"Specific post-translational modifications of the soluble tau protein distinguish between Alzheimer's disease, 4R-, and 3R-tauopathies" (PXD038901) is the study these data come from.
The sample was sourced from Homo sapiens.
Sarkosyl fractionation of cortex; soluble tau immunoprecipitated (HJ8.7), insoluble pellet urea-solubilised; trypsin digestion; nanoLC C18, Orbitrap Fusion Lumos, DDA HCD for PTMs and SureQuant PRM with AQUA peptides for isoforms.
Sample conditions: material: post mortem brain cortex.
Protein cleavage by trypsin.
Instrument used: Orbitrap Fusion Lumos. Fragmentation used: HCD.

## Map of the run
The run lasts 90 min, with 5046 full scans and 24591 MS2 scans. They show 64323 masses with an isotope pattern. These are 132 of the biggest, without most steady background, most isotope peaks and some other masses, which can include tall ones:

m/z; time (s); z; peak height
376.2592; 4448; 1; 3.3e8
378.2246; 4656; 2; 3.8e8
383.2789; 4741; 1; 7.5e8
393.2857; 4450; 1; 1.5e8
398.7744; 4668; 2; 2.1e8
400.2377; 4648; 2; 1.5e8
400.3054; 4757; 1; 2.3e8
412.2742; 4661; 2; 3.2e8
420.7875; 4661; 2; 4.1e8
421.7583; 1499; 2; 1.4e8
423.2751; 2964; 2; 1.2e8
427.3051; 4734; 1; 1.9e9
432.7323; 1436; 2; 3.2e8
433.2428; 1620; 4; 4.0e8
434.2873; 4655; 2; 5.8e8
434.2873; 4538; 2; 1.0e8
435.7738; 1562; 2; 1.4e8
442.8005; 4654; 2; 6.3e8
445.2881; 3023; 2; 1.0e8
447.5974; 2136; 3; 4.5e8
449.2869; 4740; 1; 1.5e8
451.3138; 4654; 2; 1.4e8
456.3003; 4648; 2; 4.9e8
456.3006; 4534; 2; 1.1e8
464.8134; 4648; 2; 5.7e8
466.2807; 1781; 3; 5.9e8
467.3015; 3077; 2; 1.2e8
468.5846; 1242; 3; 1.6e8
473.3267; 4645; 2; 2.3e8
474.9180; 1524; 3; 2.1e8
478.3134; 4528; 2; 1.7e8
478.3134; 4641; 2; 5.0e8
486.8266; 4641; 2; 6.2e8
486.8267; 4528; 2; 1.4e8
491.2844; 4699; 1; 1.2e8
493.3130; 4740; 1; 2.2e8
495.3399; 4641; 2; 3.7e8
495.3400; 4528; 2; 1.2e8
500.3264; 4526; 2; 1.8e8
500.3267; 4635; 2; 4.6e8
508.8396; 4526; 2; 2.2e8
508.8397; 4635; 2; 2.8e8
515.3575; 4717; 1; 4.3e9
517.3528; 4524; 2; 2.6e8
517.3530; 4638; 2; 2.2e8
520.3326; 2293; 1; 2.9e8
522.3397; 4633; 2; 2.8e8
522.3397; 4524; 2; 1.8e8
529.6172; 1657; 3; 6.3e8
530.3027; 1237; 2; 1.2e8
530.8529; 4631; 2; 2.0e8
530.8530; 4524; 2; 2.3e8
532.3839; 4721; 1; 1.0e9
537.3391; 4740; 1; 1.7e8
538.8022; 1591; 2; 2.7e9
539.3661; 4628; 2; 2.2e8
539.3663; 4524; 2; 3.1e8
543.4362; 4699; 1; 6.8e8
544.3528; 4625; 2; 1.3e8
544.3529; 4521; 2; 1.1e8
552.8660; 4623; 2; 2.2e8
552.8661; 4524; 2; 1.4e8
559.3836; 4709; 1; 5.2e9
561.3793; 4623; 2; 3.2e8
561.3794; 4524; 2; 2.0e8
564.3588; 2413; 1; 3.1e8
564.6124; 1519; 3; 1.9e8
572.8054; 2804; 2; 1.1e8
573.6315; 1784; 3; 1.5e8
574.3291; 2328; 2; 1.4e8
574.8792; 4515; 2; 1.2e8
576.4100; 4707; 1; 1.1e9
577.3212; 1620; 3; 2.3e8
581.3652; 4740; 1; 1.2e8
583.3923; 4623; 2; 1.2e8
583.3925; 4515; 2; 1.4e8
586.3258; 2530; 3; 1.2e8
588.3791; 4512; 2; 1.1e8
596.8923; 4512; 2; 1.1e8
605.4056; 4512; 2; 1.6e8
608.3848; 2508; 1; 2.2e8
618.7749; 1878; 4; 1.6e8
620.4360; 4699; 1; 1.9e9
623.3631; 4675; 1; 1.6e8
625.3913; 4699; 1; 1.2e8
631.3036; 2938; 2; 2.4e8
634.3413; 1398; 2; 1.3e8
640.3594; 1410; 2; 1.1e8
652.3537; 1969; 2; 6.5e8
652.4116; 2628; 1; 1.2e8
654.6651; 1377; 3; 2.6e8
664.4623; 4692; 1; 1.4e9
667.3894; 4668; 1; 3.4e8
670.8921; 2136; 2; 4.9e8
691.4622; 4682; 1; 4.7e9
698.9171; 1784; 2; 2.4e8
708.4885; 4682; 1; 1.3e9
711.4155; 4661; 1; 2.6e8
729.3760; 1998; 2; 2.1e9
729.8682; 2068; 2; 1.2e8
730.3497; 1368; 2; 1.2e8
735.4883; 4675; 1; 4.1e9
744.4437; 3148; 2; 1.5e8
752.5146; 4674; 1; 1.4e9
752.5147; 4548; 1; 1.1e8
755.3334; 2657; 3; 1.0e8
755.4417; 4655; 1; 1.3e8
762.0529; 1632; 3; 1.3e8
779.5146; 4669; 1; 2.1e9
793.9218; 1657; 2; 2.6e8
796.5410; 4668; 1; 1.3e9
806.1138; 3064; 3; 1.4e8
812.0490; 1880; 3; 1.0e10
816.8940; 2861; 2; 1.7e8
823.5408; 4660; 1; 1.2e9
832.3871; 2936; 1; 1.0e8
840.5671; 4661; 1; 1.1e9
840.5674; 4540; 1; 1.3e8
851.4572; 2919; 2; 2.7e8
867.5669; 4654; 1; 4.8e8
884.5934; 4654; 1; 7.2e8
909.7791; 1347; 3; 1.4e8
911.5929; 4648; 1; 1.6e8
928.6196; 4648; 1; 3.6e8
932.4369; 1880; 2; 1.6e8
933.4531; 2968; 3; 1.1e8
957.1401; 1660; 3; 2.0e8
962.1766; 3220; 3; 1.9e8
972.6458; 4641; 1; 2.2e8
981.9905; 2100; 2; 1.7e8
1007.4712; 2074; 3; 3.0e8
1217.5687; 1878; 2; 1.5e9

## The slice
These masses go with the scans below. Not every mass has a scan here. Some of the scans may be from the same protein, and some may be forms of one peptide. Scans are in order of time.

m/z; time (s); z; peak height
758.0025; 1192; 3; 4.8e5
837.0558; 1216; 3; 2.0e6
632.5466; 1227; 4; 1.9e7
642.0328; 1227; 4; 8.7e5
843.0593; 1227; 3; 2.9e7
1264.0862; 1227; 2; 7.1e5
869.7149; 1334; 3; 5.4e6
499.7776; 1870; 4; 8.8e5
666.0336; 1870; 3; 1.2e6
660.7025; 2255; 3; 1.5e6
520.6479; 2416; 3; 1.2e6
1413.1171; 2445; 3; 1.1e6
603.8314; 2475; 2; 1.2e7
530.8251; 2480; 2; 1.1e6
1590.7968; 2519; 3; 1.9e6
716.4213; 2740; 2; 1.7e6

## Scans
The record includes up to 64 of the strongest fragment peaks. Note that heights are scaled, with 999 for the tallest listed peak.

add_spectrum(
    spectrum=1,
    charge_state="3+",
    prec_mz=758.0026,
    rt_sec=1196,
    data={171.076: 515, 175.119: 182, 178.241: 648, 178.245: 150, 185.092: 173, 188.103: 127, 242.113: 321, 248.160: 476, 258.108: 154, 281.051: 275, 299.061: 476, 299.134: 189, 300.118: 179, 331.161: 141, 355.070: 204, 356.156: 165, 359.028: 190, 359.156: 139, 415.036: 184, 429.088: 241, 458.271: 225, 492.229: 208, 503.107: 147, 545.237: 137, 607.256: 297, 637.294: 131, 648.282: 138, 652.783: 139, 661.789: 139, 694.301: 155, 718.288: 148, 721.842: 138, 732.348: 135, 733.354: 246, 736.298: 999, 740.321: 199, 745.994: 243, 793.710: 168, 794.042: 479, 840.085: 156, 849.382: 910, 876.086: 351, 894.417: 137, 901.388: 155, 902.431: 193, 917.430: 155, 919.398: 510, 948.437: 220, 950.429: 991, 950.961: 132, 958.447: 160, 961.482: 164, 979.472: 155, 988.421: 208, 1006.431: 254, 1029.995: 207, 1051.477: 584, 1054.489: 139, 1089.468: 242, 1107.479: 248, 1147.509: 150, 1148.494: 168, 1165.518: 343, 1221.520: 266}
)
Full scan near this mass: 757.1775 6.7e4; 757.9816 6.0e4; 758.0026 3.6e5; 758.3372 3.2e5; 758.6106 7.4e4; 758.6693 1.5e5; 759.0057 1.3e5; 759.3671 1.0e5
ID: SDGVKESSESTNTTIEDEDTK
Assignment confidence: 0.99
Peak assignments:
y6 736.298
y8 950.429
y7 849.382
y9 1051.477
b9 919.398
y2 248.160
y10 1165.518
y5 607.256
b12 1221.520
b10 1006.431
b11 1107.479
b11-H2O 1089.468
b10-H2O 988.421
y4 492.229
y10-NH3 1148.494
b9-H2O 901.388
y10-H2O 1147.509
y6-H2O 718.288
a4 331.161
b4 359.156
b13++ 661.789
b13-H2O++ 652.783
b11-H2O++ 545.237

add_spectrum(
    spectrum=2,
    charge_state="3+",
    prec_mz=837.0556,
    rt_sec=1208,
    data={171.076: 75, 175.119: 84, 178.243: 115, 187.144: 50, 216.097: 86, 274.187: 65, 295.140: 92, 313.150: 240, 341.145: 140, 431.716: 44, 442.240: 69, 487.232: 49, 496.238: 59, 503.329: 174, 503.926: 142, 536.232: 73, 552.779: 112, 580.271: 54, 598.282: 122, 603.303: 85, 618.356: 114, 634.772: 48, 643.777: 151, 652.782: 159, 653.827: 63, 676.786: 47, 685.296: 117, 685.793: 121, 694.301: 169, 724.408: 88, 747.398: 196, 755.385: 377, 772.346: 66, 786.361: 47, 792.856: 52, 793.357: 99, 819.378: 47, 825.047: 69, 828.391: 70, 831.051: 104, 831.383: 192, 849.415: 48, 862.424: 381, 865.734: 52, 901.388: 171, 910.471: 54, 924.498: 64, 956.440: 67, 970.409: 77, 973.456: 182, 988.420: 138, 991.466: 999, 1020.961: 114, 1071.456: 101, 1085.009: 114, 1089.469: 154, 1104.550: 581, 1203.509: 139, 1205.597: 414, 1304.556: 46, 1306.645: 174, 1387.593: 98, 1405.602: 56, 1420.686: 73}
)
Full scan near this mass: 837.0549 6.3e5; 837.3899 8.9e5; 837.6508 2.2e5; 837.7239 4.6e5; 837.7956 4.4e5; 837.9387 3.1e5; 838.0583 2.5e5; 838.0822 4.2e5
ID: SD(-18.01)GVKESSESTNTTIEDEDTKVR
Assignment confidence: 0.65
Alternatives: S(-18.01)DGVKESSESTNTTIEDEDTKVR (0.20)
Peak assignments, assuming the first:
y8 991.466
y9 1104.550
y10 1205.597
y7 862.424
a4 313.150
y6 747.398
parent-NH3+++ 831.383
y8-H2O 973.456
y4 503.329
y11 1306.645
b9 901.388
b14-H2O++ 694.301
b13++ 652.782
b11 1089.469
b13-H2O++ 643.777
b4 341.145
b12 1203.509
b10 988.420
b6 598.282
y5 618.356
y19++ 1085.009
y18++ 1020.961
y9++ 552.779
parent-H2O+++ 831.051
b11-H2O 1071.456
b14-H2O 1387.593
TN internal 216.097
y10++ 603.303
y1 175.119
b10-H2O 970.409
y12 1420.686
b11-H2O++ 536.232
y17++ 956.440
b8 772.346
y2 274.187
y11++ 653.827
y8++ 496.238
b14 1405.602
b6-H2O 580.271
y8-H2O++ 487.232
b13 1304.556
y7++ 431.716

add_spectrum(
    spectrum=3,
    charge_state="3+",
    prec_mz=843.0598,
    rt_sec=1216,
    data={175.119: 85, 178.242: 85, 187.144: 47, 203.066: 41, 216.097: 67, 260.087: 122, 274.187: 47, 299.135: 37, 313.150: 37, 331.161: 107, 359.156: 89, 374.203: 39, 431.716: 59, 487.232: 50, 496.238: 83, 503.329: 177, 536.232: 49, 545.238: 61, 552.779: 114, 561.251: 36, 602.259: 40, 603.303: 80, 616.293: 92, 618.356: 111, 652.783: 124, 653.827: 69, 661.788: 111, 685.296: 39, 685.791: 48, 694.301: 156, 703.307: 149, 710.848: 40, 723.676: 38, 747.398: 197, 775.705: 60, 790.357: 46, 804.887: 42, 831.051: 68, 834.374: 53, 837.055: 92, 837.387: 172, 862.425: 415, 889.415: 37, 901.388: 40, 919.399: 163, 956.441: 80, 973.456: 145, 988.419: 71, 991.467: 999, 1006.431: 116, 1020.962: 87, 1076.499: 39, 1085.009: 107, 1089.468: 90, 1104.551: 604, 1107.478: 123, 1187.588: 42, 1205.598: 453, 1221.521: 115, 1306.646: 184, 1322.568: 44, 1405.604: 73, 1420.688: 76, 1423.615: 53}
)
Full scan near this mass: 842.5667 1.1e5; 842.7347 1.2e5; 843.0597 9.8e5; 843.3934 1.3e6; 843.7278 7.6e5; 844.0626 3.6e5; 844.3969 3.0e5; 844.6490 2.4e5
Compared with scan 1, the neutral mass is about 255.17 Da heavier. The peaks in common include scan 1's b4, b9, b10, b11, b12 and b13++. Moved by the same mass: scan 1's y2 to 503.329 (y4 here), y4 to 747.398 (y6 here), y5 to 862.425 (y7 here), y6 to 991.467 (y8 here), y7 to 1104.551 (y9 here).
ID: SDGVKESSESTNTTIEDEDTKVR
Assignment confidence: 0.99
Peak assignments:
y8 991.467
y9 1104.551
y10 1205.598
y7 862.425
y6 747.398
y11 1306.646
y4 503.329
parent-NH3+++ 837.387
b9 919.399
b14-H2O++ 703.307
y8-H2O 973.456
b13-H2O++ 652.783
b11 1107.478
b3 260.087
b10 1006.431
b12 1221.521
y9++ 552.779
y5 618.356
b13++ 661.788
a4 331.161
y19++ 1085.009
b6 616.293
parent-H2O+++ 837.055
b11-H2O 1089.468
b4 359.156
y18++ 1020.962
y1 175.119
y8++ 496.238
y10++ 603.303
y17++ 956.441
y12 1420.688
b14-H2O 1405.604
b10-H2O 988.419
y11++ 653.827
TN internal 216.097
b11-H2O++ 545.238
y21+++ 775.705
y7++ 431.716
b14 1423.615
y8-H2O++ 487.232
y2 274.187
b8 790.357
b13 1322.568
y10-H2O 1187.588
y14++ 804.887
b2 203.066
y12++ 710.848
b9-H2O 901.388
b12-H2O++ 602.259
y19-NH3++ 1076.499
y6++ 374.203

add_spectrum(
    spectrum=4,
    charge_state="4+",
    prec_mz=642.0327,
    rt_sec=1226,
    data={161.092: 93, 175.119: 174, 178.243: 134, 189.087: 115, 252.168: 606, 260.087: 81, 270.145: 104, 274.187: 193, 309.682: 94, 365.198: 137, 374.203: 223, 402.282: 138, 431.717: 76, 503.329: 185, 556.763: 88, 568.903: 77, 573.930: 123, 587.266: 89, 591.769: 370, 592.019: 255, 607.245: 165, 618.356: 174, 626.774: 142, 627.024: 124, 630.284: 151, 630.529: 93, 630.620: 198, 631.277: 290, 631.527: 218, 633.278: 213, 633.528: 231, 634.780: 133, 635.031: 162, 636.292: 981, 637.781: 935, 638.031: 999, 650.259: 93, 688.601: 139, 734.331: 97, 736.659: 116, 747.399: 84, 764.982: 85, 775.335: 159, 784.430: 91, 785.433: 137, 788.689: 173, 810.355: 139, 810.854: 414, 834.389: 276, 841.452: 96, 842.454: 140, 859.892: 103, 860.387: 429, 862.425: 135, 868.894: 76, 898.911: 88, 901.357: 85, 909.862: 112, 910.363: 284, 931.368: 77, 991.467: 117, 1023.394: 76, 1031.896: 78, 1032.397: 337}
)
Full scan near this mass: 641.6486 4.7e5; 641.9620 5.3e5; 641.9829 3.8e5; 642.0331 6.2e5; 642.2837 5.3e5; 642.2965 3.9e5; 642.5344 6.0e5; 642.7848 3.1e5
ID: SDGVKESSESTNTTIEDEDTKVR with a calcium ion in place of two protons (+37.947 Da) (unlocalised)
Assignment confidence: 0.40
Alternatives: something else (0.60)
Peak assignments:
parent-NH3++++ isotope 638.031
parent-NH3++++ 637.781
y4++ 252.168
y6++ 374.203
y2 274.187
y4 503.329
y1 175.119
y5 618.356
y3 402.282
y6-H2O++ 365.198
y7 862.425
y8 991.467
b17++ 909.862
y5++ 309.682
b17-NH3++ 901.357
y6 747.399
b3 260.087
b19++ 1031.896
y7++ 431.717

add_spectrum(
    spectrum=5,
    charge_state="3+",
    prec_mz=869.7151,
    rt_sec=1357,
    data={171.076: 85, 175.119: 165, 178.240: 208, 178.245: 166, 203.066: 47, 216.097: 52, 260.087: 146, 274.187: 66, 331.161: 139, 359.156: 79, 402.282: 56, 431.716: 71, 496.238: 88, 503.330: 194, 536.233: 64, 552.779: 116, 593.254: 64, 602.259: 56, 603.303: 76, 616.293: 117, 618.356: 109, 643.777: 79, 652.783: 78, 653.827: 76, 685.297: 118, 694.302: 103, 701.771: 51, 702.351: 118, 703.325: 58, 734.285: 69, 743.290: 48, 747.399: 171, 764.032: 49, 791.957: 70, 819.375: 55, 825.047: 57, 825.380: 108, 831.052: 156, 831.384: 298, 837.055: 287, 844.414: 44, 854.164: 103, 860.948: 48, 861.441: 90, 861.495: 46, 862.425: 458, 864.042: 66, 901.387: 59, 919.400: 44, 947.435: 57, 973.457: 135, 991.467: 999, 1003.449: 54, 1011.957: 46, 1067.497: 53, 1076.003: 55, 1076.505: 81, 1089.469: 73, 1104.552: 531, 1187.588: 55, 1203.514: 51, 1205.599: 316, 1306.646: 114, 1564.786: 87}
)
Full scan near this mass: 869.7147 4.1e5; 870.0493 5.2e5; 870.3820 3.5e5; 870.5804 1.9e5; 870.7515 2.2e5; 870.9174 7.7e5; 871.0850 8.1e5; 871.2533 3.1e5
Against scan 3, this peptide measures about 79.97 Da heavier. The peaks in common include scan 3's y8, y8++, y9, y9++, y10, y10++, y11 and y11++. Moved by the same mass, divided by the ion's charge: scan 3's b13++ to 701.771.
ID: SDGVKESSES(+79.97)TNTTIEDEDTKVR
Assignment confidence: 0.70
Alternatives: SDGVKESSEST(+79.97)NTTIEDEDTKVR (0.20); SDGVKESS(+79.97)ESTNTTIEDEDTKVR (0.10)
Peak assignments, assuming the first:
y8 991.467
y9 1104.552
y7 862.425
y10 1205.599
parent-H3PO4+++ 837.055
y4 503.330
y6 747.399
y1 175.119
b3 260.087
a4 331.161
y8-H2O 973.457
b6 616.293
y9++ 552.779
y11 1306.646
y5 618.356
y8++ 496.238
y19-H3PO4++ isotope 1076.505
b4 359.156
b13-H3PO4++ 652.783
y10++ 603.303
y11++ 653.827
b11-H3PO4 1089.469
y7++ 431.716
y2 274.187
parent-NH3+++ 864.042
b9-H2O 901.387
b7 703.325
y17-H3PO4++ 947.435
b12-H3PO4++ 602.259
y3 402.282
y10-H2O 1187.588
y19-H3PO4++ 1076.003
TN internal 216.097
b12-H3PO4 1203.514
b13++ 701.771
b14-H2O++ 743.290
b2 203.066
y18-H3PO4++ 1011.957
y7-H2O 844.414
b9 919.400

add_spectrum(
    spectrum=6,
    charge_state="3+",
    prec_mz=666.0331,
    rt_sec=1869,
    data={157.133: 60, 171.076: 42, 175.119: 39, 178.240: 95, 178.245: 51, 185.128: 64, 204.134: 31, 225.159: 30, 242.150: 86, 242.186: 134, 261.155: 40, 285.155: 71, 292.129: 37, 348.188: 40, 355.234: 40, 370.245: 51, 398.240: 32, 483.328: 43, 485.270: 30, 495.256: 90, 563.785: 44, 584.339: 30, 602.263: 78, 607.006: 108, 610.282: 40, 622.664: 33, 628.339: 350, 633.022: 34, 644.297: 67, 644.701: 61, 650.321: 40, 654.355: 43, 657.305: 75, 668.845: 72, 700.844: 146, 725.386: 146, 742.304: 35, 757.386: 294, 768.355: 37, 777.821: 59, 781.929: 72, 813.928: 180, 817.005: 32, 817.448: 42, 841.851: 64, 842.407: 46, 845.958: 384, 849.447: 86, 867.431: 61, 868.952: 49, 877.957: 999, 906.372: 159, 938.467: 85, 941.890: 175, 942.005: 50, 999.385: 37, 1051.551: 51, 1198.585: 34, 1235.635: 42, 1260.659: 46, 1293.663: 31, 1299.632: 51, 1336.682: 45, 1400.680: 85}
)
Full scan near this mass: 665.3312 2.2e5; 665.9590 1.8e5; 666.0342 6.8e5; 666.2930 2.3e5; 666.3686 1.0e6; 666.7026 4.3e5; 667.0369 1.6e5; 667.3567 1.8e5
ID: LKGAILTTM(+15.99)LATRN(+0.98)FSGGK
Assignment confidence: 0.99
Peak assignments:
y17++ 877.957
y17-CH4SO++ 845.958
y18+++ 628.339
y14++ 757.386
y15++ 813.928
y14-CH4SO++ 725.386
y13++ 700.844
b2 242.186
y5 495.256
GAI internal 242.150
y16++ 849.447
y13 1400.680
y9 938.467
y13-CH4SO++ 668.845
y15-CH4SO++ 781.929
AI internal 185.128
y8 867.431
parent-CH4SO+++ 644.701
AI-CO internal 157.133
y12 1299.632
y10 1051.551
b4 370.245
y18++ 942.005
y17-H2O++ 868.952
y13-CH4SO 1336.682
b5 483.328
y12-CH4SO 1235.635
y16-CH4SO++ 817.448
y3 261.155
y4 348.188
y12++ 650.321
y6 610.282
GAIL internal 355.234
FSG internal 292.129
y11 1198.585
y2 204.134
b2-NH3 225.159

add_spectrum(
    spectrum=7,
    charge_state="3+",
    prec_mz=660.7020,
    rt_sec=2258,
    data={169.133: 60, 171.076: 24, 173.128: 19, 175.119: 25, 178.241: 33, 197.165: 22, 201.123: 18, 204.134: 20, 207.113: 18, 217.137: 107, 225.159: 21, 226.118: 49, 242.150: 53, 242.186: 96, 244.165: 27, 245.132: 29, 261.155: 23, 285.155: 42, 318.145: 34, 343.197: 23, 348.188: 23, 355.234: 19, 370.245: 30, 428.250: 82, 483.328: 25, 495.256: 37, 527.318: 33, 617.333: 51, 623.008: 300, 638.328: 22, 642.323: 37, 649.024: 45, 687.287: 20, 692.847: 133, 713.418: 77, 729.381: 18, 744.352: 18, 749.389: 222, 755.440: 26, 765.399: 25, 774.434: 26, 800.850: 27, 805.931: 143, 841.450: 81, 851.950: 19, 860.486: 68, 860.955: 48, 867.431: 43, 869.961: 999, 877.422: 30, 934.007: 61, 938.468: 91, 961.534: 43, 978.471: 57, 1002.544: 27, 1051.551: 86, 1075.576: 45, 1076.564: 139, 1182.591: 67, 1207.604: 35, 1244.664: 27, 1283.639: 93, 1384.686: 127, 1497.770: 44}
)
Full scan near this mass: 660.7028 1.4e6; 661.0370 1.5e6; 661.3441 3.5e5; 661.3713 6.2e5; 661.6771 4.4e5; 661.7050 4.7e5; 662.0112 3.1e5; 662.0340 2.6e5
Against scan 6, this peptide measures about 15.99 Da lighter. Shared peaks include that scan's b5, y2, y3, y4, y5, y8, y9 and y10. Moved by the same mass, divided by the ion's charge: scan 6's y11 to 1182.591, y12 to 1283.639, y12++ to 642.323, y13 to 1384.686, y13++ to 692.847.
ID: LKGAILTTMLATRN(+0.98)FSGGK
Assignment confidence: 0.80
Alternatives: something else (0.20)
Peak assignments:
y17++ 869.961
y18+++ 623.008
y14++ 749.389
y15++ 805.931
y13++ 692.847
y13 1384.686
ML-CO internal 217.137
b2 242.186
y12 1283.639
y9 938.468
y10 1051.551
y16++ 841.450
y11 1182.591
y18++ 934.007
GAI internal 242.150
y17-H2O++ 860.955
y14 1497.770
y8 867.431
y5 495.256
y12++ 642.323
b4 370.245
ML internal 245.132
b5 483.328
y4 348.188
y3 261.155
b2-NH3 225.159
y2 204.134
GAIL internal 355.234

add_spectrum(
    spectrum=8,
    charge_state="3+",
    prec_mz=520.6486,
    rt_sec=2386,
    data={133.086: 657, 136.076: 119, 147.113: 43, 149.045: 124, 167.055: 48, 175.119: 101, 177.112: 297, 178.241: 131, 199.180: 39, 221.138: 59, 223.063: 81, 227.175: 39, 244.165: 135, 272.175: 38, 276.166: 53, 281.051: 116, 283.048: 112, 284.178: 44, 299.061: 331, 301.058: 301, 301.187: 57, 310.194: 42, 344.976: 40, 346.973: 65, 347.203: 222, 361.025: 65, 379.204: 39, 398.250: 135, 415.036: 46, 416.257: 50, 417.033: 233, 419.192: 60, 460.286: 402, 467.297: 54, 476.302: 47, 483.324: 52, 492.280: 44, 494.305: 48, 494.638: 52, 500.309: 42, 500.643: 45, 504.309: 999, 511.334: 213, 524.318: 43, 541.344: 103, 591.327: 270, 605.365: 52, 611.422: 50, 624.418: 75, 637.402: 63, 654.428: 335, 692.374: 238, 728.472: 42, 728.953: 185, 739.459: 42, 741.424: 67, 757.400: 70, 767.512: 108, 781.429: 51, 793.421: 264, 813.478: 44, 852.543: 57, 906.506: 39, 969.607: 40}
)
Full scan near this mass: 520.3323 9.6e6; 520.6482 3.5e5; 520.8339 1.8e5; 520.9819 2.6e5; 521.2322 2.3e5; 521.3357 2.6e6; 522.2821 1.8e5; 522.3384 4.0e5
ID: K(+43.01)LKGAILTTMLATR
Assignment confidence: 0.40
Alternatives: KLK(+43.01)GAILTTMLATR (0.25); (+43.01)-KLKGAILTTMLATR (0.20)
Peak assignments, assuming the first:
y4 460.286
b6 654.428
y5 591.327
y7 793.421
y6 692.374
y3 347.203
b7 767.512
b5 541.344
y1 175.119
b6-NH3 637.402
y2 276.166
b9-H2O++ 476.302
b5-NH3 524.318
b9 969.607
y8 906.506

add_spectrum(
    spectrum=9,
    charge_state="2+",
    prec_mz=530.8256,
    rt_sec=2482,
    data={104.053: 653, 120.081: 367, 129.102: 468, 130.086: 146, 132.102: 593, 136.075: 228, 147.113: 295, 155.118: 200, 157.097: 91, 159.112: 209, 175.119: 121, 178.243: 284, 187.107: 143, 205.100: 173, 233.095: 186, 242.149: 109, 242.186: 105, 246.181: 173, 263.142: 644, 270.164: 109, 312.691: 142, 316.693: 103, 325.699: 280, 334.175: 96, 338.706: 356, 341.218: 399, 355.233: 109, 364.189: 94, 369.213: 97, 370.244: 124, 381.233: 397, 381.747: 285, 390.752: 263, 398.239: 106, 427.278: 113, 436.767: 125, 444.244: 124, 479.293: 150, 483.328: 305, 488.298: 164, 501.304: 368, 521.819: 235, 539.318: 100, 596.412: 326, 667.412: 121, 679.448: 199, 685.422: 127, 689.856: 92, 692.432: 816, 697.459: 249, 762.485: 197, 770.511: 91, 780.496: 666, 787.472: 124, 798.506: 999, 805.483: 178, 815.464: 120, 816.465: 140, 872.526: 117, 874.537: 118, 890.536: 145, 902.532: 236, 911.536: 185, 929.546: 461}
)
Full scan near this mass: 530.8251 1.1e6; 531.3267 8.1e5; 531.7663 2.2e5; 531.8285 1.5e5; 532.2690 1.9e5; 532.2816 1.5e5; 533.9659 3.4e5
Against scan 6, this peptide measures about 935.44 Da lighter. Recurring here: scan 6's b2, b4 and b5. Shifted by that mass: that scan's y11 to 263.142 (y2 here), y12 to 364.189 (y3 here).
ID: LKGAILTTML
Assignment confidence: 0.99
Peak assignments:
b8 798.506
b8-H2O 780.496
imm(M) 104.053
y2 263.142
y1 132.102
b9 929.546
b6 596.412
b5 483.328
b8-H2O++ 390.752
b7 697.459
parent-H2O++ 521.819
b7-H2O 679.448
b9-H2O 911.536
b4 370.244
GAIL internal 355.233
GAI internal 242.149
b2 242.186
y3 364.189
a8 770.511

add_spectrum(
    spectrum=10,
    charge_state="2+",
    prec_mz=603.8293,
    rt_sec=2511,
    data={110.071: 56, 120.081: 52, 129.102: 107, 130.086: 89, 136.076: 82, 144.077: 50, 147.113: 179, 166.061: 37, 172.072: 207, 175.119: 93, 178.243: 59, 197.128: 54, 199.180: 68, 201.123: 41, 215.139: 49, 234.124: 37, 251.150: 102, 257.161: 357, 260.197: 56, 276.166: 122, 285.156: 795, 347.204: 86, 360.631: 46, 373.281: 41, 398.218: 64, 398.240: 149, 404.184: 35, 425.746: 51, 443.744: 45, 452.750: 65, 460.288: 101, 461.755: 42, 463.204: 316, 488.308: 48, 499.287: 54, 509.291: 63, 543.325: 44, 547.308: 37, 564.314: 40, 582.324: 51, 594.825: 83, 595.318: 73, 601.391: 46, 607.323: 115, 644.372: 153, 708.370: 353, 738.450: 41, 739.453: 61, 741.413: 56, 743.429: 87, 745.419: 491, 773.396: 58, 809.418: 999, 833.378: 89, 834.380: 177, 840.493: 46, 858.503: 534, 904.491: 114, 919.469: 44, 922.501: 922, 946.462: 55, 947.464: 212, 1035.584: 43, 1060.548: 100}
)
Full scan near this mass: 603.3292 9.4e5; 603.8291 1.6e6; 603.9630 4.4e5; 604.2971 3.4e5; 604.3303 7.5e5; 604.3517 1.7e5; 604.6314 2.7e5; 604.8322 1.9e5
ID: (+43.01)-GAILTTM(+15.99)LATR
Assignment confidence: 0.85
Alternatives: something else (0.15)
Peak assignments:
y7 809.418
y8 922.501
b3 285.156
y8-CH4SO 858.503
y7-CH4SO 745.419
a3 257.161
y6 708.370
b2 172.072
y6-CH4SO 644.372
b4 398.240
y2 276.166
y5 607.323
y8-H2O 904.491
y4 460.288
y1 175.119
y3 347.204
parent-H2O++ 594.825
parent-NH3++ 595.318
y8-H2O++ 452.750
y9-H2O++ 509.291
LT-H2O internal 197.128
b5 499.287
b6-H2O 582.324
a2 144.077
LT internal 215.139
y5-CH4SO 543.325
y9 1035.584
y8++ 461.755

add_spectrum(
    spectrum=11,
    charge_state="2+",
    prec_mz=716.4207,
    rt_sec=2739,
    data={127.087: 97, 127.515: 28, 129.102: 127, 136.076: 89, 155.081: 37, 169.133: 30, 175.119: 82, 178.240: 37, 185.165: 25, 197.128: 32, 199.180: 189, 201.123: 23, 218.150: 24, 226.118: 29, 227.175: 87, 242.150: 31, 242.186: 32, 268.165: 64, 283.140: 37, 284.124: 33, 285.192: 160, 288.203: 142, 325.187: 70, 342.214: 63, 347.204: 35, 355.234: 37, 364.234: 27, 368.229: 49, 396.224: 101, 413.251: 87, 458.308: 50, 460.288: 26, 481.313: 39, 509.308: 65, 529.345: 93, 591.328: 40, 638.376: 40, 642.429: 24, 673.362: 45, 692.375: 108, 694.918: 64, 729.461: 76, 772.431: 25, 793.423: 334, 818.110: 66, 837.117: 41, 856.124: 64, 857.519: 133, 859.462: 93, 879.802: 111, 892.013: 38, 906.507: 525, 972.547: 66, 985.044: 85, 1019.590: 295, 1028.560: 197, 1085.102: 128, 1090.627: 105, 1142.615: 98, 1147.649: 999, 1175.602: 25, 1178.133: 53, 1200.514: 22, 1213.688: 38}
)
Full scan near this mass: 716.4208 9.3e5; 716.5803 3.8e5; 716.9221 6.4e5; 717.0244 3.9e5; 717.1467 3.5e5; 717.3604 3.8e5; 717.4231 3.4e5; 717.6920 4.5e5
Relative to scan 10, the neutral mass is about 225.18 Da heavier. Shared peaks include scan 10's y1, y3 and y4.
ID: (+43.01)-LKGAILTTMLATR
Assignment confidence: 0.85
Alternatives: something else (0.15)
Peak assignments:
y11 1147.649
y8 906.507
y7 793.423
y9 1019.590
IL-CO internal 199.180
b2 285.192
a1 129.102
y6 692.375
y10 1090.627
b4-NH3 396.224
IL internal 227.175
b4 413.251
y1 175.119
b3-NH3 325.187
b9 972.547
b5-NH3 509.308
b2-NH3 268.165
b3 342.214
y5 591.328
y12++ 638.376
GAIL internal 355.234
y3 347.204
GAI internal 242.150
y4 460.288

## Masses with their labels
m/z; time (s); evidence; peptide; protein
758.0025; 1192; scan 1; SDGVKESSESTNTTIEDEDTK; CAMK2A
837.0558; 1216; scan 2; SD(-18.01)GVKESSESTNTTIEDEDTKVR (site uncertain); CAMK2A
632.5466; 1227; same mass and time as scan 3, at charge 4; SDGVKESSESTNTTIEDEDTKVR; CAMK2A
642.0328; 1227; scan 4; SDGVKESSESTNTTIEDEDTKVR + a calcium ion in place of two protons (+37.947 Da) (site open) (only a guess); CAMK2A, if the peptide is right
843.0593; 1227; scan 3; SDGVKESSESTNTTIEDEDTKVR; CAMK2A
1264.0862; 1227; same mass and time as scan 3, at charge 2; SDGVKESSESTNTTIEDEDTKVR; CAMK2A
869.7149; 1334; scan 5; SDGVKESSES(+79.97)TNTTIEDEDTKVR (site uncertain); CAMK2A
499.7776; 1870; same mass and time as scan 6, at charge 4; LKGAILTTM(+15.99)LATRN(+0.98)FSGGK; CAMK2A
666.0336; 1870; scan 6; LKGAILTTM(+15.99)LATRN(+0.98)FSGGK; CAMK2A
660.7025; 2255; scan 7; LKGAILTTMLATRN(+0.98)FSGGK (uncertain); CAMK2A, if the peptide is right
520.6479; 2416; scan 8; K(+43.01)LKGAILTTMLATR (site uncertain); CAMK2A (or a close relative)
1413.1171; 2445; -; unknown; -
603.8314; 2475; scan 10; (+43.01)-GAILTTM(+15.99)LATR; CAMK2A (or a close relative)
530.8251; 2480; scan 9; LKGAILTTML; CAMK2A (or a close relative)
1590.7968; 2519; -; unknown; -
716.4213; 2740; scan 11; (+43.01)-LKGAILTTMLATR; CAMK2A (or a close relative)

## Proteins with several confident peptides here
- Scans 1, 2, 3, 5, 6, 8, 9, 10 and 11: 7 peptides of Calcium/calmodulin-dependent protein kinase type II subunit alpha (CAMK2A, Q9UQM7). These scans cover residues 298-317 and 324-346 of its 478 residues. 4 of the peptides could also come from a close relative. Scans 4 and 7 may belong here too.